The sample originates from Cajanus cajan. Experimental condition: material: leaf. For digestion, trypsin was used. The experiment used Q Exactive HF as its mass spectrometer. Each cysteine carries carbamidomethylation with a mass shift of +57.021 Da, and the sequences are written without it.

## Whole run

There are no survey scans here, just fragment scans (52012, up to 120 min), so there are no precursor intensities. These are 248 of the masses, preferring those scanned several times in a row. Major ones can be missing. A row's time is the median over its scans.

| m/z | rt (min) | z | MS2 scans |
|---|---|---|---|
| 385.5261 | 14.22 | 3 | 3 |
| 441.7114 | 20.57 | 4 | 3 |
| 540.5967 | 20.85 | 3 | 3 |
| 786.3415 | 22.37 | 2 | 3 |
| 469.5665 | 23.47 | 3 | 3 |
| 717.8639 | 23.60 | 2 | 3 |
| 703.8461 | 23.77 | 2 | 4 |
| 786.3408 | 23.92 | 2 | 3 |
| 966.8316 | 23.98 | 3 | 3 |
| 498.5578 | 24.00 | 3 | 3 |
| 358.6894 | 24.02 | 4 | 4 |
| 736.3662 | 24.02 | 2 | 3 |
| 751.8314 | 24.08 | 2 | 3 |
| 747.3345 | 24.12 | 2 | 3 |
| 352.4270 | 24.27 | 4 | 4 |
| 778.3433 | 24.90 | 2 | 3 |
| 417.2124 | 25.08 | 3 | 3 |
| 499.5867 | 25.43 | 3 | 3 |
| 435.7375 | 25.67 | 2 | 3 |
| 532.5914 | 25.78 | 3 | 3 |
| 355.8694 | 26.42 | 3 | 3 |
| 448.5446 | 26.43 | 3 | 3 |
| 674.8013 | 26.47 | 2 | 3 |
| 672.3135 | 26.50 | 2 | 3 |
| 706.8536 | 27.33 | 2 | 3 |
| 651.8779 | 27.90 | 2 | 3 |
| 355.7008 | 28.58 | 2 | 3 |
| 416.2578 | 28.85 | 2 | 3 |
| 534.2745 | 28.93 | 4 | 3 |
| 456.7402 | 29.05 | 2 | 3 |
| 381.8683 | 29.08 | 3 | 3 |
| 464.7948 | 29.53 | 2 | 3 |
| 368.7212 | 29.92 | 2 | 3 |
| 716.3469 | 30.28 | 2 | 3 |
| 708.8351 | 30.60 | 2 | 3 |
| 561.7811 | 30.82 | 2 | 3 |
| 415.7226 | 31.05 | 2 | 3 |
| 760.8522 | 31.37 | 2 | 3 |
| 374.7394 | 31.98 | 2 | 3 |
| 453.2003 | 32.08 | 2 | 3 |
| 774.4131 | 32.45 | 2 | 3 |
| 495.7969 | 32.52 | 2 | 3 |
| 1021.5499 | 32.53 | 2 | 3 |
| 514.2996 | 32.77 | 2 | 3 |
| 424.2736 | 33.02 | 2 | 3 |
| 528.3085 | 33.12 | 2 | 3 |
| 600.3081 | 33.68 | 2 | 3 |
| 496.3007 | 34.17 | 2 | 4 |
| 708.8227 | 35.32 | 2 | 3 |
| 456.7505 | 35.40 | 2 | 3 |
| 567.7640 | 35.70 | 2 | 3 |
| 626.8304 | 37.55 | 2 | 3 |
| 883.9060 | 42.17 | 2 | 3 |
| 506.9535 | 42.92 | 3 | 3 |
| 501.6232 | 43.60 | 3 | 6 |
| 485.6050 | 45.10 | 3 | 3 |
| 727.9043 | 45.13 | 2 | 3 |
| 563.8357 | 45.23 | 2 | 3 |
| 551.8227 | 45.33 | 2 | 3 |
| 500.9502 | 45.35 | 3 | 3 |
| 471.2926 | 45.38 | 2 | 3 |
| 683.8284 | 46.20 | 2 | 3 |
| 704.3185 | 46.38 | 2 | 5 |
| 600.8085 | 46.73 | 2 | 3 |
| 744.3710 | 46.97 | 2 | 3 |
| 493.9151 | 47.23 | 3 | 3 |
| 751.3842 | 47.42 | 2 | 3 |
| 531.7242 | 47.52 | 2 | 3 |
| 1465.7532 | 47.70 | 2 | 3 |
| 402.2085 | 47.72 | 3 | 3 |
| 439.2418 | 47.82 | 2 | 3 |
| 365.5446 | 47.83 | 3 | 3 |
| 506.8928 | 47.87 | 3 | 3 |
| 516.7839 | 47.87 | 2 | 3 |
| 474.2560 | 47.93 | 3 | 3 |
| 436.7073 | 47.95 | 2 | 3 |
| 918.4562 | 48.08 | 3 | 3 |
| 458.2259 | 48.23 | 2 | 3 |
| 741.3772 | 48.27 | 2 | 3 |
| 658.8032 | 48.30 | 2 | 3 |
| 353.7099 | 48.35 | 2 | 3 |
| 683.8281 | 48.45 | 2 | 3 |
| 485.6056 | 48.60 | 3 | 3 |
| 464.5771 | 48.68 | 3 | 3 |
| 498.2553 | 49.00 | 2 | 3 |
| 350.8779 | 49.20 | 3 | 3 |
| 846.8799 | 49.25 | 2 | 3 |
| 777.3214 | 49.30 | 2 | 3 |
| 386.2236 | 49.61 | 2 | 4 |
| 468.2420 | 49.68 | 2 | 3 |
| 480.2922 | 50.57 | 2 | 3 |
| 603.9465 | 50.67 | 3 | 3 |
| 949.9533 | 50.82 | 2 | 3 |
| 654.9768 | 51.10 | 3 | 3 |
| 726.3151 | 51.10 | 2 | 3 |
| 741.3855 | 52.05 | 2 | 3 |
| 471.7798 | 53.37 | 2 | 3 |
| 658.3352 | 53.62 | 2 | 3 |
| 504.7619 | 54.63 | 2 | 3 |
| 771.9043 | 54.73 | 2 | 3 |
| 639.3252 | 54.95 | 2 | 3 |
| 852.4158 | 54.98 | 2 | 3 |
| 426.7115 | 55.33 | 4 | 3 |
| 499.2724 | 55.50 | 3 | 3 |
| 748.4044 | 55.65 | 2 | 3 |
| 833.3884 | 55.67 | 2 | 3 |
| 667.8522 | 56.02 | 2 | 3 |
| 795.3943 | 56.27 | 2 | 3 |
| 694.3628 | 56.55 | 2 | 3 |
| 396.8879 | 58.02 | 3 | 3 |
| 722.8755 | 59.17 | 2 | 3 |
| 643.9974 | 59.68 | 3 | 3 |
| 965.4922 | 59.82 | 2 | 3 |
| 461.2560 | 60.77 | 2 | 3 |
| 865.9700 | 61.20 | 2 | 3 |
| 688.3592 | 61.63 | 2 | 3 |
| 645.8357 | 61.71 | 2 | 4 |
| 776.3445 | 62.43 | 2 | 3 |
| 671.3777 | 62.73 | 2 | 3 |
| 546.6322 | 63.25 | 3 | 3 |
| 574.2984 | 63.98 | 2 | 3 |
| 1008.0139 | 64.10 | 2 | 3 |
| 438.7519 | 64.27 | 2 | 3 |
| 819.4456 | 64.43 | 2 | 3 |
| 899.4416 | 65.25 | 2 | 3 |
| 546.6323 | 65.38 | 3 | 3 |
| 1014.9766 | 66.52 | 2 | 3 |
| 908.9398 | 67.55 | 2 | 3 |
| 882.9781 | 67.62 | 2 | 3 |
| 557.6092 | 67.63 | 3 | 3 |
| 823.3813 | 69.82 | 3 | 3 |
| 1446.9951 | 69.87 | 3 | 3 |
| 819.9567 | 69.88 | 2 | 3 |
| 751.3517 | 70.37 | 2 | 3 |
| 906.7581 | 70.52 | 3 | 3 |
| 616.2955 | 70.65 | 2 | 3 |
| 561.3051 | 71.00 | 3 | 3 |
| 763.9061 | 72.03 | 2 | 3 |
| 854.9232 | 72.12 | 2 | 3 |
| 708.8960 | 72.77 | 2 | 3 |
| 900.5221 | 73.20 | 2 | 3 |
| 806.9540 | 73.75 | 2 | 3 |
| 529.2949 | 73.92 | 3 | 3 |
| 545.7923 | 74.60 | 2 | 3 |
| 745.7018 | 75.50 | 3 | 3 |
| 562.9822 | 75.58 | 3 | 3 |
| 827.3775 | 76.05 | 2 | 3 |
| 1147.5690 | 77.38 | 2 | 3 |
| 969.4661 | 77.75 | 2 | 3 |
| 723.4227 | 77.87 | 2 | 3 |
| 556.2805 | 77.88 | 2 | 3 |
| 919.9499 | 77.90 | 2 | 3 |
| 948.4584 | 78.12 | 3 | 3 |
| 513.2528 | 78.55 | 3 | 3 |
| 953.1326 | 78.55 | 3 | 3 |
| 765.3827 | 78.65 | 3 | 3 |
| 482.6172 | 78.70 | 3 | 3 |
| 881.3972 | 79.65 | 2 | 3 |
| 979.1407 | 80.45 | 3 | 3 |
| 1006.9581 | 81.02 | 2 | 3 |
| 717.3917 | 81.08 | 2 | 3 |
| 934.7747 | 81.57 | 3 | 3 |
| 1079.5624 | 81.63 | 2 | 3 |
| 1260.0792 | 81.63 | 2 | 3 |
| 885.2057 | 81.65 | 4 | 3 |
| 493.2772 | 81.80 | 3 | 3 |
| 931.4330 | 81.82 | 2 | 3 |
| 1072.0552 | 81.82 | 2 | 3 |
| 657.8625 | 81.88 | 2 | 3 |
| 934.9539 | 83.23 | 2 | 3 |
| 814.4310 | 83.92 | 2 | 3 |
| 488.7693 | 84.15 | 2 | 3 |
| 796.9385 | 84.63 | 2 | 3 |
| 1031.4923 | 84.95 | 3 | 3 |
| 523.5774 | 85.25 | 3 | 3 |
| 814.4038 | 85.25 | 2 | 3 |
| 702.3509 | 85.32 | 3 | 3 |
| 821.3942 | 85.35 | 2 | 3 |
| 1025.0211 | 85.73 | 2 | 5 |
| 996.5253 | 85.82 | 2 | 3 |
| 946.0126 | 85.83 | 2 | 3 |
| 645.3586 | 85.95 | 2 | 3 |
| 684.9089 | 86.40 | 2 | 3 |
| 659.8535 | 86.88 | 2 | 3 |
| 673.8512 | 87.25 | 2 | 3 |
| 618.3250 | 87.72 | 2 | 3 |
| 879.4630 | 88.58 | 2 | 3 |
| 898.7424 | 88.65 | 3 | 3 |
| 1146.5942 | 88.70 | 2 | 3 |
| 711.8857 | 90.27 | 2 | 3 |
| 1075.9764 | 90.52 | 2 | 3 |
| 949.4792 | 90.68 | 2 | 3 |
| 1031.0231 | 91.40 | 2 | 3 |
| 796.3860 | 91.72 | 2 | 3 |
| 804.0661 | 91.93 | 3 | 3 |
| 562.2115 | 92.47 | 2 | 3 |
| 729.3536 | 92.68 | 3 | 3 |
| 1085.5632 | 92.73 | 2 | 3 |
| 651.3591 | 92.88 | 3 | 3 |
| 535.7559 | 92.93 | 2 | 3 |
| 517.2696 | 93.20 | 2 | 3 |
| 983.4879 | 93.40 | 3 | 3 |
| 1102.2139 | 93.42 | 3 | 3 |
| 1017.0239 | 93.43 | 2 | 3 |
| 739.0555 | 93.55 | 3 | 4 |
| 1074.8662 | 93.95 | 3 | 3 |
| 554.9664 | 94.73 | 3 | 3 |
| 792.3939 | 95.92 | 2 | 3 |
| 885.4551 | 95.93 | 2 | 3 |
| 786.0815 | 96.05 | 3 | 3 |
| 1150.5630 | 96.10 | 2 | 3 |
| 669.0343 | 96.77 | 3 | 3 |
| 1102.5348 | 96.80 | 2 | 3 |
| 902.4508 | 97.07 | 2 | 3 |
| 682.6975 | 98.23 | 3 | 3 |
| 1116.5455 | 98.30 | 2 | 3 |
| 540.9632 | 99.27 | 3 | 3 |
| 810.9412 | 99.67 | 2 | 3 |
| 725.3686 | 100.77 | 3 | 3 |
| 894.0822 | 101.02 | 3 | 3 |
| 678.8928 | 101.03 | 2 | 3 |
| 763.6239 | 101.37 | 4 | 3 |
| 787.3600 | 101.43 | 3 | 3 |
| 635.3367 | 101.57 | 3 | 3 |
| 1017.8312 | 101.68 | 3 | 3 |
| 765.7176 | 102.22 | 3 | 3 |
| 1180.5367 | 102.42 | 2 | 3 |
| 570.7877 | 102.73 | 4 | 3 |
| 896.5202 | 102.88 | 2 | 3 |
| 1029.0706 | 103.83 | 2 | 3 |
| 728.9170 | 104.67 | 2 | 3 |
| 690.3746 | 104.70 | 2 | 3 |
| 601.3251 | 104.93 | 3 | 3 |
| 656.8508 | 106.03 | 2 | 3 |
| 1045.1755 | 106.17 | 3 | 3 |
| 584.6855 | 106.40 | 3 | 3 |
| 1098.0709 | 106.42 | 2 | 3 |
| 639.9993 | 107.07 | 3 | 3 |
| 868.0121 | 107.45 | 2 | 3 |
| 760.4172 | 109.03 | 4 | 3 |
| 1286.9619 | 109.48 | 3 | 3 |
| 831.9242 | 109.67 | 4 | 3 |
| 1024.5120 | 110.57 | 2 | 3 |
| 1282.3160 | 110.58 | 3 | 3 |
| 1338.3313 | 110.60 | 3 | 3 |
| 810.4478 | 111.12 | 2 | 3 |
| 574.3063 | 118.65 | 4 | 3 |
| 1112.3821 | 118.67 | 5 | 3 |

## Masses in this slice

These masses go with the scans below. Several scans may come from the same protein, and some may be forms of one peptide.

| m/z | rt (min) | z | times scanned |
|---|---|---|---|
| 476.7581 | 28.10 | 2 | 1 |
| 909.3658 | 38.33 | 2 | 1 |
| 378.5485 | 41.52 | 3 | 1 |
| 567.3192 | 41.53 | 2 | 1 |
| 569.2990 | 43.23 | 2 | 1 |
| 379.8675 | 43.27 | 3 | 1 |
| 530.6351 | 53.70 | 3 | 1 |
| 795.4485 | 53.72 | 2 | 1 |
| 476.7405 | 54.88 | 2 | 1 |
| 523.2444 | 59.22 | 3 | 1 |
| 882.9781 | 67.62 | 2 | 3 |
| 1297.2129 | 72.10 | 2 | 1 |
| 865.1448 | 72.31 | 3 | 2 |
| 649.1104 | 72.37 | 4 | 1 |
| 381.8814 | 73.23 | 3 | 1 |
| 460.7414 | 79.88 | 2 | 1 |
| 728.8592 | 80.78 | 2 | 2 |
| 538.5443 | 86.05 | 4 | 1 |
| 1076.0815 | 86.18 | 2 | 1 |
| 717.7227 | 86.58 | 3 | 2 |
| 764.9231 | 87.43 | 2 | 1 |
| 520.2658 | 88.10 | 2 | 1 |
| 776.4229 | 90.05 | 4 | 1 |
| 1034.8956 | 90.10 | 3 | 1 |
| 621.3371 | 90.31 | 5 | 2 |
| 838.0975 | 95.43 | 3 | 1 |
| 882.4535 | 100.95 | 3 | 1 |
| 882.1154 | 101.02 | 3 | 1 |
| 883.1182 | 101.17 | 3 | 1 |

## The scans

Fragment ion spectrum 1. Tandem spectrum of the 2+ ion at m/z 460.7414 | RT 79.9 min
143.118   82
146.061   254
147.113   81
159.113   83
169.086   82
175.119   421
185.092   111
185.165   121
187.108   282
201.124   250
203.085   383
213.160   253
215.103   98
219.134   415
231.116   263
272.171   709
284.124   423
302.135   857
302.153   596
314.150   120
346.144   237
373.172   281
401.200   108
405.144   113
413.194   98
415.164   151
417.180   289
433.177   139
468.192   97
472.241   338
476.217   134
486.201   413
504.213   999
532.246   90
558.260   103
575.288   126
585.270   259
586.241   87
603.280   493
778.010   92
Peak labels: y2 +LS at 219.134 | b2 +VS at 187.108 | b3 +D at 302.135 | b4 +V at 401.200 | b5 +M at 532.246 | b6 +A at 603.280 | y2-H2O at 201.124 | b3-H2O at 284.124 | b6-H2O at 585.270 | a2 at 159.113 | a6 at 575.288 | internal VMA at 302.153 | internal DVM at 346.144 | internal DVMA at 417.180 | internal SDVM at 433.177
Peptide candidates: {"VSDVMAVLS": "very likely, 90%"}
From: 20 kDa chaperonin, chloroplastic (KK1_042364, A0A151R1R8)

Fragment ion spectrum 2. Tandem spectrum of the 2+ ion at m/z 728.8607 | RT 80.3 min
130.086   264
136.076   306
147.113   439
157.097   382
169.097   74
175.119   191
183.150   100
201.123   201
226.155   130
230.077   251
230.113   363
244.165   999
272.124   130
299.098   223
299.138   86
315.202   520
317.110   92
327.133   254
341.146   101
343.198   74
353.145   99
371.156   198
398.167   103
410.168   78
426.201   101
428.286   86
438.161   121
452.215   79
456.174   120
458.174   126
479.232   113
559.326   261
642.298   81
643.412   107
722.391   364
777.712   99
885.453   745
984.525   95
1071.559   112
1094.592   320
Peak labels: y1 +K at 147.113 | y2 +P at 244.165 | y3 +A at 315.202 | y4 +L at 428.286 | y5 +M at 559.326 | y6 +Y at 722.391 | y7 +Y at 885.453 | y8 +V at 984.525 | y9 +S at 1071.559 | b2 +GV at 157.097 | b3 +D at 272.124 | y1-NH3 at 130.086 | y2-H2O at 226.155 | y11-NH3²⁺ at 642.298 | b5-NH3 at 456.174 | internal AP at 169.097 | internal DN at 230.077 | internal DNS-H2O at 299.098 | internal YY-CO at 299.138 | internal DNS at 317.110 | internal YY at 327.133 | internal VYY at 426.201 | internal YYM at 458.174 | internal YMLA at 479.232 | Y immonium at 136.076
Peptide candidates: {"GVDNSVYYMLAPK": "near certain, 99%"}
From: isoamylase (KK1_023884, A0A151TKF6)

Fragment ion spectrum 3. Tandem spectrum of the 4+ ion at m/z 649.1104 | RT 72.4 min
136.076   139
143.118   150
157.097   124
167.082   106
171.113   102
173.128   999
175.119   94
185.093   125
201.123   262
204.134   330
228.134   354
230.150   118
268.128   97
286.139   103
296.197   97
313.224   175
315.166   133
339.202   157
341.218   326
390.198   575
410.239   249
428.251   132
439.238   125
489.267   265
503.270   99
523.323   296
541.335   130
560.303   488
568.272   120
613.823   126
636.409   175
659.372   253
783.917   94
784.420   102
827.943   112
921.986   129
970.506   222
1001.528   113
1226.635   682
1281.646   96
Peak labels: y2 +GK at 204.134 | y4 +GE at 390.198 | y5 +V at 489.267 | y6 +A at 560.303 | y7 +V at 659.372 | y11 at 1001.528 | y13 +PQ at 1226.635 | y13²⁺ at 613.823 | y17²⁺ at 827.943 | y19²⁺ +ST at 921.986 | y20²⁺ +P at 970.506 | b2 +TV at 201.123 | b4 +GG at 315.166 | b5 +I at 428.251 | b6 +L at 541.335 | y16-NH3²⁺ at 783.917 | b5-H2O at 410.239 | b6-H2O at 523.323 | b7-H2O at 636.409 | a2 at 173.128 | a3 at 230.150 | internal GI-CO at 143.118 | internal VG at 157.097 | internal PS-H2O at 167.082 | internal GI at 171.113 | internal PS at 185.093 | internal GGI at 228.134 | internal PST-H2O at 268.128 | internal PST at 286.139 | internal GGIL at 341.218 | internal PQGGEV at 568.272 | y16-NH3²⁺ M+1 at 784.420
Peptide candidates: {"TVGGILLPSTAQTKPQGGEVVAVGEGK": "near certain, 99%"}
From: 20 kDa chaperonin, chloroplastic (KK1_042364, A0A151R1R8)

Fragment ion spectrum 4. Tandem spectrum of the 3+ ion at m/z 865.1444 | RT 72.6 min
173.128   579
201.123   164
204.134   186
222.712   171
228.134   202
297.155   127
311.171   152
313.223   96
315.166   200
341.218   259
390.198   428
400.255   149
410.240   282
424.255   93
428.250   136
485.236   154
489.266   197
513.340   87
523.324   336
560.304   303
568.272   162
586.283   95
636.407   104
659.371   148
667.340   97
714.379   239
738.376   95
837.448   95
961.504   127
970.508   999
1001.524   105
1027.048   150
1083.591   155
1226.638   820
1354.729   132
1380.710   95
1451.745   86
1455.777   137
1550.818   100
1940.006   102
Same neutral mass as scan 3, in a different charge state and at about the same time. Recurring here: scan 3's y2, y4, y5, y6, y7, y11, y13 and y20²⁺.
Peak labels: y2 +GK at 204.134 | y4 +GE at 390.198 | y5 +V at 489.266 | y6 +A at 560.304 | y7 +V at 659.371 | y11 at 1001.524 | y13 +PQ at 1226.638 | y14 +K at 1354.729 | y15 +T at 1455.777 | y20 at 1940.006 | y20²⁺ at 970.508 | y21²⁺ +L at 1027.048 | y22²⁺ +L at 1083.591 | b2 +TV at 201.123 | b4 +GG at 315.166 | b5 +I at 428.250 | y20-H2O²⁺ at 961.504 | b4-H2O at 297.155 | b5-H2O at 410.240 | b6-H2O at 523.324 | b7-H2O at 636.407 | a2 at 173.128 | a5 at 400.255 | internal GGI at 228.134 | internal GGIL at 341.218 | internal PSTAQ at 485.236 | internal PQGGEV at 568.272 | internal PSTAQT at 586.283
Peptide candidates: {"TVGGILLPSTAQTKPQGGEVVAVGEGK": "near certain, 99%"}
From: 20 kDa chaperonin, chloroplastic (KK1_042364, A0A151R1R8)

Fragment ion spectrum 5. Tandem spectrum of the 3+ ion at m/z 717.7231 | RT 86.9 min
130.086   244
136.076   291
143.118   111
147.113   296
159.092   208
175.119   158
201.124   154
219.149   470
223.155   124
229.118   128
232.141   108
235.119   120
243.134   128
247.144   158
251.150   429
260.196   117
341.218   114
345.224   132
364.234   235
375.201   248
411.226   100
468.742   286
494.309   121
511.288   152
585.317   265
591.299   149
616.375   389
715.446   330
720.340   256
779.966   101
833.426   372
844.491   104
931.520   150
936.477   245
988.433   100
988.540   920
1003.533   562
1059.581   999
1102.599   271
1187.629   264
Peak labels: y1 +K at 147.113 | y2 +I at 260.196 | y5 +TDD at 591.299 | y6 +E at 720.340 | y7 +L at 833.426 | y9 +GI at 1003.533 | y10 +V at 1102.599 | b2 +HL at 251.150 | b3 +I at 364.234 | b7²⁺ at 411.226 | b8 +D at 936.477 | b8²⁺ at 468.742 | y1-NH3 at 130.086 | a2 at 223.155
Peptide candidates: {"HLIVKDDDIVGILETDDIK": "near certain, 99%"}
From: 20 kDa chaperonin, chloroplastic (KK1_042364, A0A151R1R8)

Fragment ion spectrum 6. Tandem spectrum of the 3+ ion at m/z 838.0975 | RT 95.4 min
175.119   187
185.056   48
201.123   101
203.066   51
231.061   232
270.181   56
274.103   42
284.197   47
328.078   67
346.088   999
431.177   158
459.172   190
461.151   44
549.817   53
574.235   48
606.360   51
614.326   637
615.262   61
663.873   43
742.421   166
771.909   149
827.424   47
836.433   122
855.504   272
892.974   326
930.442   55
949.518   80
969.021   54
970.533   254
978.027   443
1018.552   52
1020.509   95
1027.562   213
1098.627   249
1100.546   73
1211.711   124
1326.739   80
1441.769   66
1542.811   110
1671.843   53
Peak labels: y1 +R at 175.119 | y5 at 614.326 | y6 +K at 742.421 | y7 +L at 855.504 | y8 +D at 970.533 | y9 +K at 1098.627 | y9²⁺ at 549.817 | y10 +I at 1211.711 | y10²⁺ at 606.360 | y11 +D at 1326.739 | y11²⁺ at 663.873 | y12 +D at 1441.769 | y13 +T at 1542.811 | y13²⁺ at 771.909 | y14 +E at 1671.843 | y14²⁺ at 836.433 | y15²⁺ +L at 892.974 | y16²⁺ +I at 949.518 | y17²⁺ +G at 978.027 | y18²⁺ +V at 1027.562 | b2 +DD at 231.061 | b3 +D at 346.088 | b4 +I at 459.172 | b6 +VG at 615.262 | y14-H2O²⁺ at 827.424 | y17-H2O²⁺ at 969.021 | y18-H2O²⁺ at 1018.552 | b3-H2O at 328.078 | a2 at 203.066 | a4 at 431.177 | internal IVG at 270.181 | internal GIL at 284.197 | internal ETDD at 461.151
Peptide candidates: {"DDDIVGILETDDIKDLKPLNDR": "near certain, 99%"}
From: 20 kDa chaperonin, chloroplastic (KK1_042364, A0A151R1R8)

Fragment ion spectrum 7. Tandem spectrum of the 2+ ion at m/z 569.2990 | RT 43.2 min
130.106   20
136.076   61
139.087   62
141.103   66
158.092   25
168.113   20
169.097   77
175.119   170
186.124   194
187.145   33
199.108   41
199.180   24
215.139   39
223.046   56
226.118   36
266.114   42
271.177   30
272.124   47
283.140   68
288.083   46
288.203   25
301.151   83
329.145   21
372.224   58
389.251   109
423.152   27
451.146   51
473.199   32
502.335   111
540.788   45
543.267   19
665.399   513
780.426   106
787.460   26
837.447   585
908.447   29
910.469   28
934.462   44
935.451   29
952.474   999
Peak labels: y1 +R at 175.119 | y2 +L at 288.203 | y3 +T at 389.251 | y4 +I at 502.335 | y5 +Y at 665.399 | y6 +D at 780.426 | y7 +G at 837.447 | y8 +D at 952.474 | y9²⁺ +K at 540.788 | b2 +GK at 186.124 | b3 +D at 301.151 | b5 +GD at 473.199 | y1-NH3 at 158.092 | y2-NH3 at 271.177 | y3-NH3 at 372.224 | y8-H2O at 934.462 | y8-NH3 at 935.451 | b2-H2O at 168.113 | b2-NH3 at 169.097 | b3-H2O at 283.140 | internal IT-CO at 187.145 | internal IT at 215.139 | internal DGD at 288.083 | internal DGDY at 451.146 | Y immonium at 136.076
Peptide candidates: {"GKDGDYITLR": "near certain, 99%"}
From: 20 kDa chaperonin, chloroplastic (KK1_042364, A0A151R1R8)

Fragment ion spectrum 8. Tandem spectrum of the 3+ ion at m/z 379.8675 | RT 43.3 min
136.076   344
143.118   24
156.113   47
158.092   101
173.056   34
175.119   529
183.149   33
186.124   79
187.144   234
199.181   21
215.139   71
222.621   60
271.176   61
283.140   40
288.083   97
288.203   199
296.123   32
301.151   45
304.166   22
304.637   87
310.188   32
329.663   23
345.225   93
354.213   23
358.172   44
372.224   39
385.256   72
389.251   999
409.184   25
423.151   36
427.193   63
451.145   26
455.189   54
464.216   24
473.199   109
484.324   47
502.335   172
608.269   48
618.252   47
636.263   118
Same neutral mass as scan 7, in a different charge state and at about the same time. Recurring here: that scan's b2, b3, b5, y1, y2, y3 and y4.
Peak labels: y1 +R at 175.119 | y2 +L at 288.203 | y3 +T at 389.251 | y4 +I at 502.335 | b2 +GK at 186.124 | b3 +D at 301.151 | b4 +G at 358.172 | b5 +D at 473.199 | b6 +Y at 636.263 | y1-NH3 at 158.092 | y2-NH3 at 271.176 | y3-NH3 at 372.224 | y4-H2O at 484.324 | b3-H2O at 283.140 | b5-H2O at 455.189 | b6-H2O at 618.252 | a6 at 608.269 | internal DG at 173.056 | internal IT-CO at 187.144 | internal IT at 215.139 | internal DGD at 288.083 | internal DGDY at 451.145 | Y immonium at 136.076
Peptide candidates: {"GKDGDYITLR": "near certain, 99%"}
From: 20 kDa chaperonin, chloroplastic (KK1_042364, A0A151R1R8)

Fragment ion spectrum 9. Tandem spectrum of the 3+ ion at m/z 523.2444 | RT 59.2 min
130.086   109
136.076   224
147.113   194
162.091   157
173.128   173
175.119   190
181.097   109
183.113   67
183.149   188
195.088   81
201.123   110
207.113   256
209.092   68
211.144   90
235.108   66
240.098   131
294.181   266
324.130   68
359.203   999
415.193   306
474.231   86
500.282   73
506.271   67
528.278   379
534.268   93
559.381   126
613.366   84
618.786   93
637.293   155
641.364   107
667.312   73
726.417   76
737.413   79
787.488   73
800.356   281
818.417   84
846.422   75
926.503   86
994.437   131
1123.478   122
Peak labels: y1 +R at 175.119 | y3 +PS at 359.203 | y4 +D at 474.231 | y5 +Y at 637.293 | y6 +Y at 800.356 | y8 +GH at 994.437 | y9 +E at 1123.478 | y10²⁺ +L at 618.786 | y11²⁺ +P at 667.312 | b2 +FS at 235.108 | a2 at 207.113 | internal PL-CO at 183.149 | internal GH at 195.088 | internal PL at 211.144 | internal EGH at 324.130 | internal PLEGH at 534.268 | Y immonium at 136.076
Peptide candidates: {"FSPLEGHYYDPSR": "near certain, 99%"}
From: isoamylase (KK1_023884, A0A151TKF6)

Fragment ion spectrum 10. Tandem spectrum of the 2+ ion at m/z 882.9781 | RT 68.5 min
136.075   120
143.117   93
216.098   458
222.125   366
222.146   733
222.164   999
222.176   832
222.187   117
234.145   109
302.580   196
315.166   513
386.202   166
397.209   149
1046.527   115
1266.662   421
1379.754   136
Peak labels: y2 +SK at 234.145 | y3 +Y at 397.209 | y12 at 1266.662 | y13 +I at 1379.754 | b2 +TN at 216.098 | b3 +V at 315.166 | b4 +A at 386.202 | Y immonium at 136.075
Peptide candidates: {"TNVAISVQTGAQVVYSK": "very likely, 90%"}
From: 20 kDa chaperonin, chloroplastic (KK1_042364, A0A151R1R8)

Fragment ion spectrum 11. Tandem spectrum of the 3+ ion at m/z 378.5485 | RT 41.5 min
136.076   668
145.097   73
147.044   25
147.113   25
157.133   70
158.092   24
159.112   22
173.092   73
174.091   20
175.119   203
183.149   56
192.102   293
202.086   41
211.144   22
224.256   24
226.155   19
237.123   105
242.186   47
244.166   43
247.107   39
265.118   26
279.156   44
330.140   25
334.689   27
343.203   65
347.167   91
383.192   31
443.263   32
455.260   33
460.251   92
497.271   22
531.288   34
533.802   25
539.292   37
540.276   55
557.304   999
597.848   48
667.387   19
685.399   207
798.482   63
Peak labels: y1 +R at 175.119 | y3 +GD at 347.167 | y4 +L at 460.251 | y5 +P at 557.304 | y5²⁺ at 279.156 | y6 +K at 685.399 | y6²⁺ at 343.203 | y7 +I at 798.482 | b2 +YT at 265.118 | y1-NH3 at 158.092 | y3-NH3 at 330.140 | y5-H2O at 539.292 | y5-NH3 at 540.276 | y6-H2O at 667.387 | y6-NH3²⁺ at 334.689 | b2-H2O at 247.107 | a2 at 237.123 | internal TA-CO at 145.097 | internal TA at 173.092 | internal PL-CO at 183.149 | internal PL at 211.144 | internal KP at 226.155 | internal IK at 242.186 | internal PLGD at 383.192 | Y immonium at 136.076
Peptide candidates: {"YTAIKPLGDR": "near certain, 99%"}
From: 20 kDa chaperonin, chloroplastic (KK1_042364, A0A151R1R8)

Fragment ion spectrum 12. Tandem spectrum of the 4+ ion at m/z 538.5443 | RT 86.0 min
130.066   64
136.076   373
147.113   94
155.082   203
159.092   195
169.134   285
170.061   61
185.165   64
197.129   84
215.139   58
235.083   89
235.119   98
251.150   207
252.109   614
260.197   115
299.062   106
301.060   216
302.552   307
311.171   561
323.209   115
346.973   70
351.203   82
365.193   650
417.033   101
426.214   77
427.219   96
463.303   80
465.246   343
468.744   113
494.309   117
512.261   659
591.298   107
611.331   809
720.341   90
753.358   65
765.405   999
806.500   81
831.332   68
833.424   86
Same neutral mass as scan 5, at another charge. The peaks in common include that scan's b2, b8²⁺, y1, y2, y5, y6 and y7.
Peak labels: y1 +K at 147.113 | y2 +I at 260.197 | y5 +TDD at 591.298 | y6 +E at 720.341 | y7 +L at 833.424 | b2 +HL at 251.150 | b4 +IV at 463.303 | b8²⁺ at 468.744 | y8-NH3²⁺ at 465.246
Peptide candidates: {"HLIVKDDDIVGILETDDIK": "very likely, 90%"}
From: 20 kDa chaperonin, chloroplastic (KK1_042364, A0A151R1R8)

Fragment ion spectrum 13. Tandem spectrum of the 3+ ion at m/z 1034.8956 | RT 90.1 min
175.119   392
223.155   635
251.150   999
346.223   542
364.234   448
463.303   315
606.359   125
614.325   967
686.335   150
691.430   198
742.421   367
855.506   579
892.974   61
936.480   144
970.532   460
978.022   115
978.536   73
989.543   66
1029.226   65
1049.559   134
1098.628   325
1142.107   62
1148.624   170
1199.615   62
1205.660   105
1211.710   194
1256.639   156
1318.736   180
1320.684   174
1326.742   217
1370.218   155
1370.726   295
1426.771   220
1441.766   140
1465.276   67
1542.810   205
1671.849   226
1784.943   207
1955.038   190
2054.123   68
Compared with scan 6, the neutral mass is about 590.39 Da heavier. The peaks in common include that scan's y10, y10²⁺, y11, y12, y13, y14, y15²⁺ and y17²⁺. Shifted by that mass: that scan's b3 to 936.480 (b8 here), b4 to 1049.559 (b9 here), b6 to 1205.660 (b11 here).
Peak labels: y1 +R at 175.119 | y5 at 614.325 | y6 +K at 742.421 | y7 +L at 855.506 | y8 +D at 970.532 | y9 +K at 1098.628 | y10 +I at 1211.710 | y10²⁺ at 606.359 | y11 +D at 1326.742 | y12 +D at 1441.766 | y13 +T at 1542.810 | y14 +E at 1671.849 | y15 +L at 1784.943 | y15²⁺ at 892.974 | y17 +GI at 1955.038 | y17²⁺ at 978.022 | y18 +V at 2054.123 | y22²⁺ at 1256.639 | y23²⁺ +K at 1320.684 | y24²⁺ +V at 1370.218 | y25²⁺ +I at 1426.771 | b2 +HL at 251.150 | b3 +I at 364.234 | b4 +V at 463.303 | b8 at 936.480 | b9 +I at 1049.559 | b10 +V at 1148.624 | b11 +G at 1205.660 | b12 +I at 1318.736 | b3-H2O at 346.223 | a2 at 223.155 | precursor-NH3³⁺ at 1029.226 | y24²⁺ M+1 at 1370.726
Peptide candidates: {"HLIVKDDDIVGILETDDIKDLKPLNDR": "near certain, 99%"}
From: 20 kDa chaperonin, chloroplastic (KK1_042364, A0A151R1R8)

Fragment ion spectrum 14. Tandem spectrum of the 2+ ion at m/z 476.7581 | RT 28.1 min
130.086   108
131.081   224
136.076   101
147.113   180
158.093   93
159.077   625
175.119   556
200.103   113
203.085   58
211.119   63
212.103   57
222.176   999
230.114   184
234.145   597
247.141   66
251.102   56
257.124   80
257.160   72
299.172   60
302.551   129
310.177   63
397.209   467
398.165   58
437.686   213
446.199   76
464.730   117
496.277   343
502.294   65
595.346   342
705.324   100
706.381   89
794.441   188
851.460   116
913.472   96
Peak labels: y1 +K at 147.113 | y2 +S at 234.145 | y3 +Y at 397.209 | y4 +V at 496.277 | y5 +V at 595.346 | y7 +AQ at 794.441 | y8 +G at 851.460 | b2 +TG at 159.077 | b3 +A at 230.114 | y1-NH3 at 130.086 | y6-NH3 at 706.381 | b3-H2O at 212.103 | a2 at 131.081 | internal AQ at 200.103 | internal YS at 251.102 | internal GAQ at 257.124 | internal AQV at 299.172 | Y immonium at 136.076
Peptide candidates: {"TGAQVVYSK": "near certain, 99%"}
From: 20 kDa chaperonin, chloroplastic (KK1_042364, A0A151R1R8)

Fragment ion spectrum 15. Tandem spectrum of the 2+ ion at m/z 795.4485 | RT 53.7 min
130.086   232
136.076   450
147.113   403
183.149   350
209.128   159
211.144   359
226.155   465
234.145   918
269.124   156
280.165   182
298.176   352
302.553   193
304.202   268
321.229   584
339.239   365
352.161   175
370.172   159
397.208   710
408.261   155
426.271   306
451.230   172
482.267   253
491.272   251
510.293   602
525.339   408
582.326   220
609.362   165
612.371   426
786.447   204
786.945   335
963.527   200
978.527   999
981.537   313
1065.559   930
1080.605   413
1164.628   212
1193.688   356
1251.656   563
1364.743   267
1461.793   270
Peak labels: y1 +K at 147.113 | y2 +S at 234.145 | y3 +Y at 397.208 | y4 +L at 510.293 | y5 +V at 609.362 | y9 at 978.527 | y10 +S at 1065.559 | y11 +V at 1164.628 | y12 +S at 1251.656 | y13 +L at 1364.743 | y14 +P at 1461.793 | b2 +KP at 226.155 | b3 +L at 339.239 | b4 +S at 426.271 | b5 +V at 525.339 | b6 +S at 612.371 | b10 at 981.537 | b10²⁺ at 491.272 | b11 +V at 1080.605 | b12 +L at 1193.688 | y1-NH3 at 130.086 | b2-NH3 at 209.128 | b3-H2O at 321.229 | b4-H2O at 408.261 | b10-H2O at 963.527 | b10-H2O²⁺ at 482.267 | precursor-H2O²⁺ at 786.447 | internal PL-CO at 183.149 | internal PL at 211.144 | internal PGN at 269.124 | internal PLS-H2O at 280.165 | internal PLS at 298.176 | internal PGNT at 370.172 | internal PGNTVL at 582.326 | Y immonium at 136.076 | precursor-H2O²⁺ M+1 at 786.945
Peptide candidates: {"KPLSVSPGNTVLYSK": "near certain, 99%"}
From: 20 kDa chaperonin, chloroplastic (KK1_042364, A0A151R1R8)

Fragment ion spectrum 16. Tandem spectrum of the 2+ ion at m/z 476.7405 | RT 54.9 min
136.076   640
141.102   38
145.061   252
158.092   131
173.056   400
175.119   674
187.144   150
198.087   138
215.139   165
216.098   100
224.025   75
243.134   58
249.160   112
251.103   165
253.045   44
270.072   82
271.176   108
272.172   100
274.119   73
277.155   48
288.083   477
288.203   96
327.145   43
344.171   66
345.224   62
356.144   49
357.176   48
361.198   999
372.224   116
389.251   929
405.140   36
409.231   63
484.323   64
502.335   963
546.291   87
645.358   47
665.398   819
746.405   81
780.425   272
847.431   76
Against scan 8, this peptide measures about 185.11 Da lighter. Recurring here: scan 8's y1, y2, y3 and y4. Shifted by that mass: scan 8's b4 to 173.056 (b2 here), b5 to 288.083 (b3 here).
Peak labels: y1 +R at 175.119 | y2 +L at 288.203 | y3 +T at 389.251 | y4 +I at 502.335 | y5 +Y at 665.398 | y6 +D at 780.425 | b2 +DG at 173.056 | b3 +D at 288.083 | y1-NH3 at 158.092 | y2-NH3 at 271.176 | y3-NH3 at 372.224 | y4-H2O at 484.323 | b3-H2O at 270.072 | a2 at 145.061 | internal IT-CO at 187.144 | internal IT at 215.139 | internal YI-CO at 249.160 | internal YI at 277.155 | Y immonium at 136.076
Peptide candidates: {"DGDYITLR": "near certain, 99%"}
From: 20 kDa chaperonin, chloroplastic (KK1_042364, A0A151R1R8)

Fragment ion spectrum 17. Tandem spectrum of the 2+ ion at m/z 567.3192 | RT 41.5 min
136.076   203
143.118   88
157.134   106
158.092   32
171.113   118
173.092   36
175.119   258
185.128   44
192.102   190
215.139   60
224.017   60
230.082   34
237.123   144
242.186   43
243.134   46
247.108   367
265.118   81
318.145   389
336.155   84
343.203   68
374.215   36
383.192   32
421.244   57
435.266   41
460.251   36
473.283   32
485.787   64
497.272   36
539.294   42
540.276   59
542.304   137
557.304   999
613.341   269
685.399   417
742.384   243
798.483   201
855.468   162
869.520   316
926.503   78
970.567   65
The same neutral mass as scan 11, in a different charge state and at about the same time. Shared peaks include scan 11's b2, y1, y4, y5, y6, y6²⁺ and y7.
Peak labels: y1 +R at 175.119 | y4 +LGD at 460.251 | y5 +P at 557.304 | y6 +K at 685.399 | y6²⁺ at 343.203 | y7 +I at 798.483 | y8 +A at 869.520 | y8²⁺ at 435.266 | y9 +T at 970.567 | y9²⁺ at 485.787 | b2 +YT at 265.118 | b3 +A at 336.155 | y1-NH3 at 158.092 | y5-H2O at 539.294 | y5-NH3 at 540.276 | b2-H2O at 247.108 | b3-H2O at 318.145 | a2 at 237.123 | internal LG-CO at 143.118 | internal AI-CO at 157.134 | internal LG at 171.113 | internal TA at 173.092 | internal AI at 185.128 | internal IK at 242.186 | internal PLGD at 383.192 | Y immonium at 136.076
Peptide candidates: {"YTAIKPLGDR": "near certain, 99%"}
From: 20 kDa chaperonin, chloroplastic (KK1_042364, A0A151R1R8)

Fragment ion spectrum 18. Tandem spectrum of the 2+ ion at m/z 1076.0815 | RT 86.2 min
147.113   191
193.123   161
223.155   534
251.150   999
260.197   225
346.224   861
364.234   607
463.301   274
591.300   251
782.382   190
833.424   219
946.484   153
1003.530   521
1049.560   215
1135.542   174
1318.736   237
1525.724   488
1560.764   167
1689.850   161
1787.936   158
Same neutral mass as scan 12, at another charge and at about the same time. The peaks in common include scan 12's b2, b4, y1, y2, y5 and y7.
Peak labels: y1 +K at 147.113 | y2 +I at 260.197 | y5 +TDD at 591.300 | y7 +LE at 833.424 | y9 +GI at 1003.530 | y14 at 1560.764 | y16 +VK at 1787.936 | b2 +HL at 251.150 | b3 +I at 364.234 | b4 +V at 463.301 | b9 at 1049.560 | b12 +VGI at 1318.736 | b17²⁺ at 946.484 | b3-H2O at 346.224 | a2 at 223.155
Peptide candidates: {"HLIVKDDDIVGILETDDIK": "near certain, 99%"}
From: 20 kDa chaperonin, chloroplastic (KK1_042364, A0A151R1R8)

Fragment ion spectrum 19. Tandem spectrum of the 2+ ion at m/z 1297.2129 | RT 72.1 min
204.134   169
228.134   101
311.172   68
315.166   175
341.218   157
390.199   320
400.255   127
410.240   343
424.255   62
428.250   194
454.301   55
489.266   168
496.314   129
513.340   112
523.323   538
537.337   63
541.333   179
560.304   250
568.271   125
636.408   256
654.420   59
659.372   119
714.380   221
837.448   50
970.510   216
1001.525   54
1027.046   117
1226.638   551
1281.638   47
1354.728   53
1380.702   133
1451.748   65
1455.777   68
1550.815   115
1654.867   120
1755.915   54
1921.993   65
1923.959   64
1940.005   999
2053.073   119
The same neutral mass as scan 4, at another charge and at about the same time. Recurring here: that scan's y7, y11, y13, y14, y15, y20, y20²⁺ and y21²⁺.
Peak labels: y2 +GK at 204.134 | y4 +GE at 390.199 | y5 +V at 489.266 | y6 +A at 560.304 | y7 +V at 659.372 | y11 at 1001.525 | y13 +PQ at 1226.638 | y14 +K at 1354.728 | y15 +T at 1455.777 | y17 +AQ at 1654.867 | y18 +T at 1755.915 | y20 +PS at 1940.005 | y20²⁺ at 970.510 | y21 +L at 2053.073 | y21²⁺ at 1027.046 | b4 at 315.166 | b5 +I at 428.250 | b6 +L at 541.333 | b7 +L at 654.420 | y20-H2O at 1921.993 | b5-H2O at 410.240 | b6-H2O at 523.323 | b7-H2O at 636.408 | a5 at 400.255 | a6 at 513.340 | internal GGI at 228.134 | internal GGIL at 341.218 | internal PQGGEV at 568.271
Peptide candidates: {"TVGGILLPSTAQTKPQGGEVVAVGEGK": "near certain, 99%"}
From: 20 kDa chaperonin, chloroplastic (KK1_042364, A0A151R1R8)

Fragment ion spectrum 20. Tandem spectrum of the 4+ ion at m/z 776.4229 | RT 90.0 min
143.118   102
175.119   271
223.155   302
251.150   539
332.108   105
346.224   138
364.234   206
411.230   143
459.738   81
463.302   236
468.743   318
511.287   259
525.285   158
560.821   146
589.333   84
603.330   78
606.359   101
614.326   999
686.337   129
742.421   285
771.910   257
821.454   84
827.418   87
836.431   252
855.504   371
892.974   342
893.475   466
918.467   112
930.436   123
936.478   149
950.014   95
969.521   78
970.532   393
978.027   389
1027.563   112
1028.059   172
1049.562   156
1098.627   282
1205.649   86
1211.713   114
Same neutral mass as scan 13, at another charge and at about the same time. Recurring here: scan 13's y6, y7, y8, y9, y10, y10²⁺, y15²⁺ and y17²⁺.
Peak labels: y1 +R at 175.119 | y5 at 614.326 | y6 +K at 742.421 | y7 +L at 855.504 | y8 +D at 970.532 | y9 +K at 1098.627 | y10 +I at 1211.713 | y10²⁺ at 606.359 | y13²⁺ +TDD at 771.910 | y14²⁺ +E at 836.431 | y15²⁺ +L at 892.974 | y17²⁺ +GI at 978.027 | y18²⁺ +V at 1027.563 | b2 +HL at 251.150 | b3 +I at 364.234 | b4 +V at 463.302 | b7 +KDD at 821.454 | b7²⁺ at 411.230 | b8 +D at 936.478 | b8²⁺ at 468.743 | b9 +I at 1049.562 | b9²⁺ at 525.285 | b11 +VG at 1205.649 | b11²⁺ at 603.330 | y14-H2O²⁺ at 827.418 | y17-NH3²⁺ at 969.521 | b3-H2O at 346.224 | b8-H2O at 918.467 | b8-H2O²⁺ at 459.738 | a2 at 223.155 | internal TDD at 332.108 | y15²⁺ M+1 at 893.475 | y18²⁺ M+1 at 1028.059
Peptide candidates: {"HLIVKDDDIVGILETDDIKDLKPLNDR": "near certain, 99%"}
From: 20 kDa chaperonin, chloroplastic (KK1_042364, A0A151R1R8)

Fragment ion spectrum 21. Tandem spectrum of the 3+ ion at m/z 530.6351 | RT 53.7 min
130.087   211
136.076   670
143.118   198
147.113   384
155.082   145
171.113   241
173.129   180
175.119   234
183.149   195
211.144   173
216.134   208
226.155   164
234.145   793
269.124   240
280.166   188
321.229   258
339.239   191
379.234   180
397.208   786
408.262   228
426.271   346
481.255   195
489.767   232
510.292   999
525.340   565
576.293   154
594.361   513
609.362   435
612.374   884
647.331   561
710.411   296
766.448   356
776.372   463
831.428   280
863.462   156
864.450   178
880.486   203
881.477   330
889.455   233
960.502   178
The same neutral mass as scan 15, at another charge and at about the same time. Recurring here: that scan's b4, b5, b6, y1, y2, y3, y4 and y5.
Peak labels: y1 +K at 147.113 | y2 +S at 234.145 | y3 +Y at 397.208 | y4 +L at 510.292 | y5 +V at 609.362 | y6 +T at 710.411 | y8 +GN at 881.477 | y9²⁺ +P at 489.767 | b2 +KP at 226.155 | b3 +L at 339.239 | b4 +S at 426.271 | b5 +V at 525.340 | b6 +S at 612.374 | b8 +PG at 766.448 | b9 +N at 880.486 | y1-NH3 at 130.087 | y2-H2O at 216.134 | y8-NH3 at 864.450 | y9-NH3²⁺ at 481.255 | b3-H2O at 321.229 | b4-H2O at 408.262 | b6-H2O at 594.361 | b9-NH3 at 863.462 | internal PG at 155.082 | internal PL-CO at 183.149 | internal PL at 211.144 | internal PGN at 269.124 | Y immonium at 136.076
Peptide candidates: {"KPLSVSPGNTVLYSK": "near certain, 99%"}
From: 20 kDa chaperonin, chloroplastic (KK1_042364, A0A151R1R8)

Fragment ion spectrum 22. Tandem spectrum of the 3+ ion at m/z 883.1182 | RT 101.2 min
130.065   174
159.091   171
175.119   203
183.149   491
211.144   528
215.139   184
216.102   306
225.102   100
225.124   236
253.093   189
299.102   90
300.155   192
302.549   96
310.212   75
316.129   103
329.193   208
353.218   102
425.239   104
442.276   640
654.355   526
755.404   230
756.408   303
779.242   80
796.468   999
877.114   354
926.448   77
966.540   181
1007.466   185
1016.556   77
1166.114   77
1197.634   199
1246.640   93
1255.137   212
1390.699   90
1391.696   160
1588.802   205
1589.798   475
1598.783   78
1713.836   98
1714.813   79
Peak labels: y1 +R at 175.119 | y3 +PG at 329.193 | y4 +L at 442.276 | y6 +PD at 654.355 | y7 +T at 755.404 | y12 at 1390.699 | y14 +PT at 1588.802 | b2 +WE at 316.129 | internal PLV at 310.212 | internal PLVD at 425.239 | W immonium at 159.091 | y7 M+1 at 756.408 | y12 M+1 at 1391.696 | y14 M+1 at 1589.798
Peptide candidates: {"WEPLVDTSKPTPYDFLTPDLPGR selected as M+3": "very likely, 90%"}
From: isoamylase (KK1_023884, A0A151TKF6)

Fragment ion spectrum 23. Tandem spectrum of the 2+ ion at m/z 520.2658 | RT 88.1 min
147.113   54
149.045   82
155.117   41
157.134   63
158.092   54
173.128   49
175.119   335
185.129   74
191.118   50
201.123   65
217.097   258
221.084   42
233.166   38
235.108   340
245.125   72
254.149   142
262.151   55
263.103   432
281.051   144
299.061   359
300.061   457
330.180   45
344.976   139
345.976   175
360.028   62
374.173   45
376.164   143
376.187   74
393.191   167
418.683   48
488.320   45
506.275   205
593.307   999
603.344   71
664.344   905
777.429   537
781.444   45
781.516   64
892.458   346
Peak labels: y1 +R at 175.119 | y2 +S at 262.151 | y3 +M at 393.191 | y4 +I at 506.275 | y5 +S at 593.307 | y6 +A at 664.344 | y7 +L at 777.429 | y8 +D at 892.458 | b2 +FD at 263.103 | b3 +L at 376.187 | y1-NH3 at 158.092 | y2-NH3 at 245.125 | y3-NH3 at 376.164 | a2 at 235.108 | internal LA-CO at 157.134 | internal SI-CO at 173.128 | internal LA at 185.129 | internal SI at 201.123
Peptide candidates: {"FDLASIMSR": "near certain, 99%"}
From: isoamylase (KK1_023884, A0A151TKF6)

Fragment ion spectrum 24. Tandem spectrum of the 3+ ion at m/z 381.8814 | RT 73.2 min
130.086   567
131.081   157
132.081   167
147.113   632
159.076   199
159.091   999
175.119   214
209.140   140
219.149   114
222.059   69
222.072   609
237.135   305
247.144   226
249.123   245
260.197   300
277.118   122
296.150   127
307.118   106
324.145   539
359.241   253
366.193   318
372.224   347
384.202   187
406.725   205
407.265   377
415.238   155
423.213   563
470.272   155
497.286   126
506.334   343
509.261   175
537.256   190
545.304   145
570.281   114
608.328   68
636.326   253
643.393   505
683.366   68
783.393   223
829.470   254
Peak labels: y1 +K at 147.113 | y2 +L at 260.197 | y3 +F at 407.265 | y4 +V at 506.334 | y5 +H at 643.393 | y6 +W at 829.470 | y6²⁺ at 415.238 | b2 +TG at 159.076 | y1-NH3 at 130.086 | y6-NH3²⁺ at 406.725 | a2 at 131.081 | internal HV-CO at 209.140 | internal VF-CO at 219.149 | internal HV at 237.135 | internal VF at 247.144 | internal WH-CO at 296.150 | internal WH at 324.145 | internal HVF at 384.202 | internal VWH at 423.213 | internal HVFL at 497.286 | internal WHVF at 570.281 | W immonium at 159.091
Peptide candidates: {"TGGVWHVFLK": "near certain, 99%"}
From: isoamylase (KK1_023884, A0A151TKF6)

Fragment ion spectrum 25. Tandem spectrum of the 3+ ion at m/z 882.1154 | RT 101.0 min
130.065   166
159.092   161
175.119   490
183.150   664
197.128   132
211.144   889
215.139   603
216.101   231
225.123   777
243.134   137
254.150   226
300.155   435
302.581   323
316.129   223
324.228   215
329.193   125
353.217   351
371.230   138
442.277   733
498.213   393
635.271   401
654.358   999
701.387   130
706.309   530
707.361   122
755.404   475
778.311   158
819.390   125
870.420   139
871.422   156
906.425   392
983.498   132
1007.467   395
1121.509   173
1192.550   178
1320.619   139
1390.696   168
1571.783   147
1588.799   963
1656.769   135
Peak labels: y1 +R at 175.119 | y3 +PG at 329.193 | y4 +L at 442.277 | y6 +PD at 654.358 | y7 +T at 755.404 | y12 at 1390.696 | y14 +PT at 1588.799 | b2 +WE at 316.129 | y14-NH3 at 1571.783 | W immonium at 159.092
Peptide candidates: {"WEPLVDTSKPTPYDFLTPDLPGR": "very likely, 90%"}
From: isoamylase (KK1_023884, A0A151TKF6)

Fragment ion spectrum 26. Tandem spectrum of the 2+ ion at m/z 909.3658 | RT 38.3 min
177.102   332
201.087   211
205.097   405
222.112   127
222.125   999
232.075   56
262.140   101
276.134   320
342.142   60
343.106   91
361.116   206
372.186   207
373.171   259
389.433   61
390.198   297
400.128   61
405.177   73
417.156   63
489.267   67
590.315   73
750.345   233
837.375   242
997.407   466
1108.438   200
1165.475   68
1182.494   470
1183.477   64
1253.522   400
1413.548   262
Peak labels: nothing assigned
Peptide candidates: no peptide assigned

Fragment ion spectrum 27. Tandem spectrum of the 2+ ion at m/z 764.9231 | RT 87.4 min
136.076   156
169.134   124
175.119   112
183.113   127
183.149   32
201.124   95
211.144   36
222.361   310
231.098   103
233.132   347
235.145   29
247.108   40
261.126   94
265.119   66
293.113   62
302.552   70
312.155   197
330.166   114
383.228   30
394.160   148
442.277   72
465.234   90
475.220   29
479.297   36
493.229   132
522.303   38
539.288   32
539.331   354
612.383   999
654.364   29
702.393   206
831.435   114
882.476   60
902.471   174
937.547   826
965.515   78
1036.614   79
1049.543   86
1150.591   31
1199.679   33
Peak labels: y1 +R at 175.119 | y5 at 612.383 | y8 +PLD at 937.547 | y9 +V at 1036.614 | y10 +Y at 1199.679 | b2 +VT at 201.124 | b3 +E at 330.166 | b4 +Y at 493.229 | b2-H2O at 183.113 | b3-H2O at 312.155 | b4-H2O at 475.220 | a4 at 465.234 | internal PL-CO at 183.149 | internal PL at 211.144 | internal TE at 231.098 | internal EY-CO at 265.119 | internal EY at 293.113 | internal TEY at 394.160 | Y immonium at 136.076
Peptide candidates: {"VTEYVPLDPLINR": "near certain, 99%"}
From: isoamylase (KK1_023884, A0A151TKF6)

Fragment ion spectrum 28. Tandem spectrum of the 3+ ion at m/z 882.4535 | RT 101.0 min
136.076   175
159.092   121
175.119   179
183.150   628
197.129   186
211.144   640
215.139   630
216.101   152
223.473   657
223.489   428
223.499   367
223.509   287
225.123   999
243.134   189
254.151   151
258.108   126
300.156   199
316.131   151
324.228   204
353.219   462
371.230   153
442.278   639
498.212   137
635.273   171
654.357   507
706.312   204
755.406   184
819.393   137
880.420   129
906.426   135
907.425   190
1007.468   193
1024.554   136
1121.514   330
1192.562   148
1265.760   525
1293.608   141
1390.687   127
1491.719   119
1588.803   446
Peak labels: y1 +R at 175.119 | y4 +LPG at 442.278 | y6 +PD at 654.357 | y7 +T at 755.406 | y14 at 1588.803 | b2 +WE at 316.131 | b15-NH3²⁺ at 880.420 | Y immonium at 136.076 | W immonium at 159.092
Peptide candidates: {"WEPLVDTSKPTPYDFLTPDLPGR selected as M+1": "very likely, 90%"}
From: isoamylase (KK1_023884, A0A151TKF6)

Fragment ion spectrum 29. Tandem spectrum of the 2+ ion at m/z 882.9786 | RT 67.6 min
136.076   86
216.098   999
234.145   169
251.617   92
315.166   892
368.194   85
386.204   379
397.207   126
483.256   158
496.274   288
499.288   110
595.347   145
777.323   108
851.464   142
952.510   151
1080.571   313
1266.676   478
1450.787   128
Same precursor as scan 10. Recurring here: scan 10's b2, b3, b4, y2, y3 and y12.
Peak labels: y2 +SK at 234.145 | y3 +Y at 397.207 | y4 +V at 496.274 | y5 +V at 595.347 | y8 +GAQ at 851.464 | y9 +T at 952.510 | y10 +Q at 1080.571 | y12 +SV at 1266.676 | y14 +AI at 1450.787 | b2 +TN at 216.098 | b3 +V at 315.166 | b4 +A at 386.204 | b5 +I at 499.288 | b4-H2O at 368.194 | Y immonium at 136.076
Peptide candidates: {"TNVAISVQTGAQVVYSK": "near certain, 99%"}
From: 20 kDa chaperonin, chloroplastic (KK1_042364, A0A151R1R8)

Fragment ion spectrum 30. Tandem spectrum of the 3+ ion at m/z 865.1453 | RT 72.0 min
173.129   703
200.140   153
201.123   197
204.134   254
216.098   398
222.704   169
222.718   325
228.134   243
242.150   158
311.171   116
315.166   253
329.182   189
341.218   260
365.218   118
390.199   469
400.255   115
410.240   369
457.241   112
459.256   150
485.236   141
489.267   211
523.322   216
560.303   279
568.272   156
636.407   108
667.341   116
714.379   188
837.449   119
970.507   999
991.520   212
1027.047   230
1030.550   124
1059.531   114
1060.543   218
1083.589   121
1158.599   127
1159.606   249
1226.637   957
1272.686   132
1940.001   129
The same neutral mass as scan 3, at another charge and at about the same time. Recurring here: scan 3's b2, b4, y2, y4, y5, y6, y13 and y20²⁺.
Peak labels: y2 +GK at 204.134 | y4 +GE at 390.199 | y5 +V at 489.267 | y6 +A at 560.303 | y13 at 1226.637 | y20 at 1940.001 | y20²⁺ at 970.507 | y21²⁺ +L at 1027.047 | y22²⁺ +L at 1083.589 | b2 +TV at 201.123 | b4 +GG at 315.166 | b5-H2O at 410.240 | b6-H2O at 523.322 | b7-H2O at 636.407 | a2 at 173.129 | internal GGI at 228.134 | internal GGIL at 341.218 | internal PSTAQ at 485.236 | internal PQGGEV at 568.272
Peptide candidates: {"TVGGILLPSTAQTKPQGGEVVAVGEGK": "very likely, 90%"}
From: 20 kDa chaperonin, chloroplastic (KK1_042364, A0A151R1R8)

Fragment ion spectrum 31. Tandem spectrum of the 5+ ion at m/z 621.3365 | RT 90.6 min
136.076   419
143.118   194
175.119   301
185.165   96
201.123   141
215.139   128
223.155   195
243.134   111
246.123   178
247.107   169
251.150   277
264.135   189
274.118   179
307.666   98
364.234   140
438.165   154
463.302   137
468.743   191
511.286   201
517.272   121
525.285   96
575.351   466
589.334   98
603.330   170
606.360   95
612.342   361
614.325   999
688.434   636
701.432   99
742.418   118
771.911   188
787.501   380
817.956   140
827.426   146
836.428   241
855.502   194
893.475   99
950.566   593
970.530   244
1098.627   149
The same neutral mass as scan 20, in a different charge state. Recurring here: that scan's y5, y6, y7, y8, y9, y10²⁺, y13²⁺ and y14²⁺.
Peak labels: y1 +R at 175.119 | y4 +LND at 517.272 | y5 +P at 614.325 | y5²⁺ at 307.666 | y6 +K at 742.418 | y7 +L at 855.502 | y8 +D at 970.530 | y9 +K at 1098.627 | y10²⁺ +I at 606.360 | y13²⁺ +TDD at 771.911 | y14²⁺ +E at 836.428 | b2 +HL at 251.150 | b3 +I at 364.234 | b4 +V at 463.302 | b8²⁺ at 468.743 | b9²⁺ +I at 525.285 | b11²⁺ +VG at 603.330 | y14-H2O²⁺ at 827.426 | a2 at 223.155 | internal LE-CO at 215.139 | internal LE at 243.134
Peptide candidates: {"HLIVKDDDIVGILETDDIKDLKPLNDR": "near certain, 99%"}
From: 20 kDa chaperonin, chloroplastic (KK1_042364, A0A151R1R8)

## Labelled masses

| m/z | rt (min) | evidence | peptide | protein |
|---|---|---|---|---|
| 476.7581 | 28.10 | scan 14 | TGAQVVYSK | 20 kDa chaperonin, chloroplastic (A0A151R1R8) |
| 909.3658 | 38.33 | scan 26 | unknown | - |
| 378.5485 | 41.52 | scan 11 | YTAIKPLGDR | 20 kDa chaperonin, chloroplastic (A0A151R1R8) |
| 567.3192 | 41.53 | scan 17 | YTAIKPLGDR | 20 kDa chaperonin, chloroplastic (A0A151R1R8) |
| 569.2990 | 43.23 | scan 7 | GKDGDYITLR | 20 kDa chaperonin, chloroplastic (A0A151R1R8) |
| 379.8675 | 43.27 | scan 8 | GKDGDYITLR | 20 kDa chaperonin, chloroplastic (A0A151R1R8) |
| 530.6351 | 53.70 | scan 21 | KPLSVSPGNTVLYSK | 20 kDa chaperonin, chloroplastic (A0A151R1R8) |
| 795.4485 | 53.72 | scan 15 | KPLSVSPGNTVLYSK | 20 kDa chaperonin, chloroplastic (A0A151R1R8) |
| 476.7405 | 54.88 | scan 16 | DGDYITLR | 20 kDa chaperonin, chloroplastic (A0A151R1R8) |
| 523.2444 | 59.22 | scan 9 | FSPLEGHYYDPSR | isoamylase (A0A151TKF6) |
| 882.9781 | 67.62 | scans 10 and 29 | TNVAISVQTGAQVVYSK | 20 kDa chaperonin, chloroplastic (A0A151R1R8) |
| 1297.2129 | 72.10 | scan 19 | TVGGILLPSTAQTKPQGGEVVAVGEGK | 20 kDa chaperonin, chloroplastic (A0A151R1R8) |
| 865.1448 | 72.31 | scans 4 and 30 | TVGGILLPSTAQTKPQGGEVVAVGEGK | 20 kDa chaperonin, chloroplastic (A0A151R1R8) |
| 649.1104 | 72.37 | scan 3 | TVGGILLPSTAQTKPQGGEVVAVGEGK | 20 kDa chaperonin, chloroplastic (A0A151R1R8) |
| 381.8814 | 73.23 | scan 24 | TGGVWHVFLK | isoamylase (A0A151TKF6) |
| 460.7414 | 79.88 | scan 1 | VSDVMAVLS | 20 kDa chaperonin, chloroplastic (A0A151R1R8) |
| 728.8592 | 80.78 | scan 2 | GVDNSVYYMLAPK | isoamylase (A0A151TKF6) |
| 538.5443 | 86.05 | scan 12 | HLIVKDDDIVGILETDDIK | 20 kDa chaperonin, chloroplastic (A0A151R1R8) |
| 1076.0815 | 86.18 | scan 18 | HLIVKDDDIVGILETDDIK | 20 kDa chaperonin, chloroplastic (A0A151R1R8) |
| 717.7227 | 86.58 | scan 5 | HLIVKDDDIVGILETDDIK | 20 kDa chaperonin, chloroplastic (A0A151R1R8) |
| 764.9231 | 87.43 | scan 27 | VTEYVPLDPLINR | isoamylase (A0A151TKF6) |
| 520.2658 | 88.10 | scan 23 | FDLASIMSR | isoamylase (A0A151TKF6) |
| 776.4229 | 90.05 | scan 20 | HLIVKDDDIVGILETDDIKDLKPLNDR | 20 kDa chaperonin, chloroplastic (A0A151R1R8) |
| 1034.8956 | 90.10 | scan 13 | HLIVKDDDIVGILETDDIKDLKPLNDR | 20 kDa chaperonin, chloroplastic (A0A151R1R8) |
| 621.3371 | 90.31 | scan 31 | HLIVKDDDIVGILETDDIKDLKPLNDR | 20 kDa chaperonin, chloroplastic (A0A151R1R8) |
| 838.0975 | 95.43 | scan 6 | DDDIVGILETDDIKDLKPLNDR | 20 kDa chaperonin, chloroplastic (A0A151R1R8) |
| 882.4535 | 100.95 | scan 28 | WEPLVDTSKPTPYDFLTPDLPGR selected as M+1 | isoamylase (A0A151TKF6) |
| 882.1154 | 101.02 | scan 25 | WEPLVDTSKPTPYDFLTPDLPGR | isoamylase (A0A151TKF6) |
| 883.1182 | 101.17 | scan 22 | WEPLVDTSKPTPYDFLTPDLPGR selected as M+3 | isoamylase (A0A151TKF6) |

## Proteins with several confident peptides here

- Scans 1, 3, 4, 5, 6, 7, 8, 10, 11, 12, 13, 14, 15, 16, 17, 18, 19, 20, 21, 29, 30 and 31: 11 peptides of 20 kDa chaperonin, chloroplastic (KK1_042364, A0A151R1R8). These scans cover residues 59-68, 80-106, 111-127, 140-166, 212-226 and 234-252 of its 252 residues.
- Scans 2, 9, 22, 23, 24, 25, 27 and 28: 6 peptides of isoamylase (KK1_023884, A0A151TKF6). These scans cover residues 120-142, 158-170, 362-374, 416-424 and 735-757 of its 791 residues.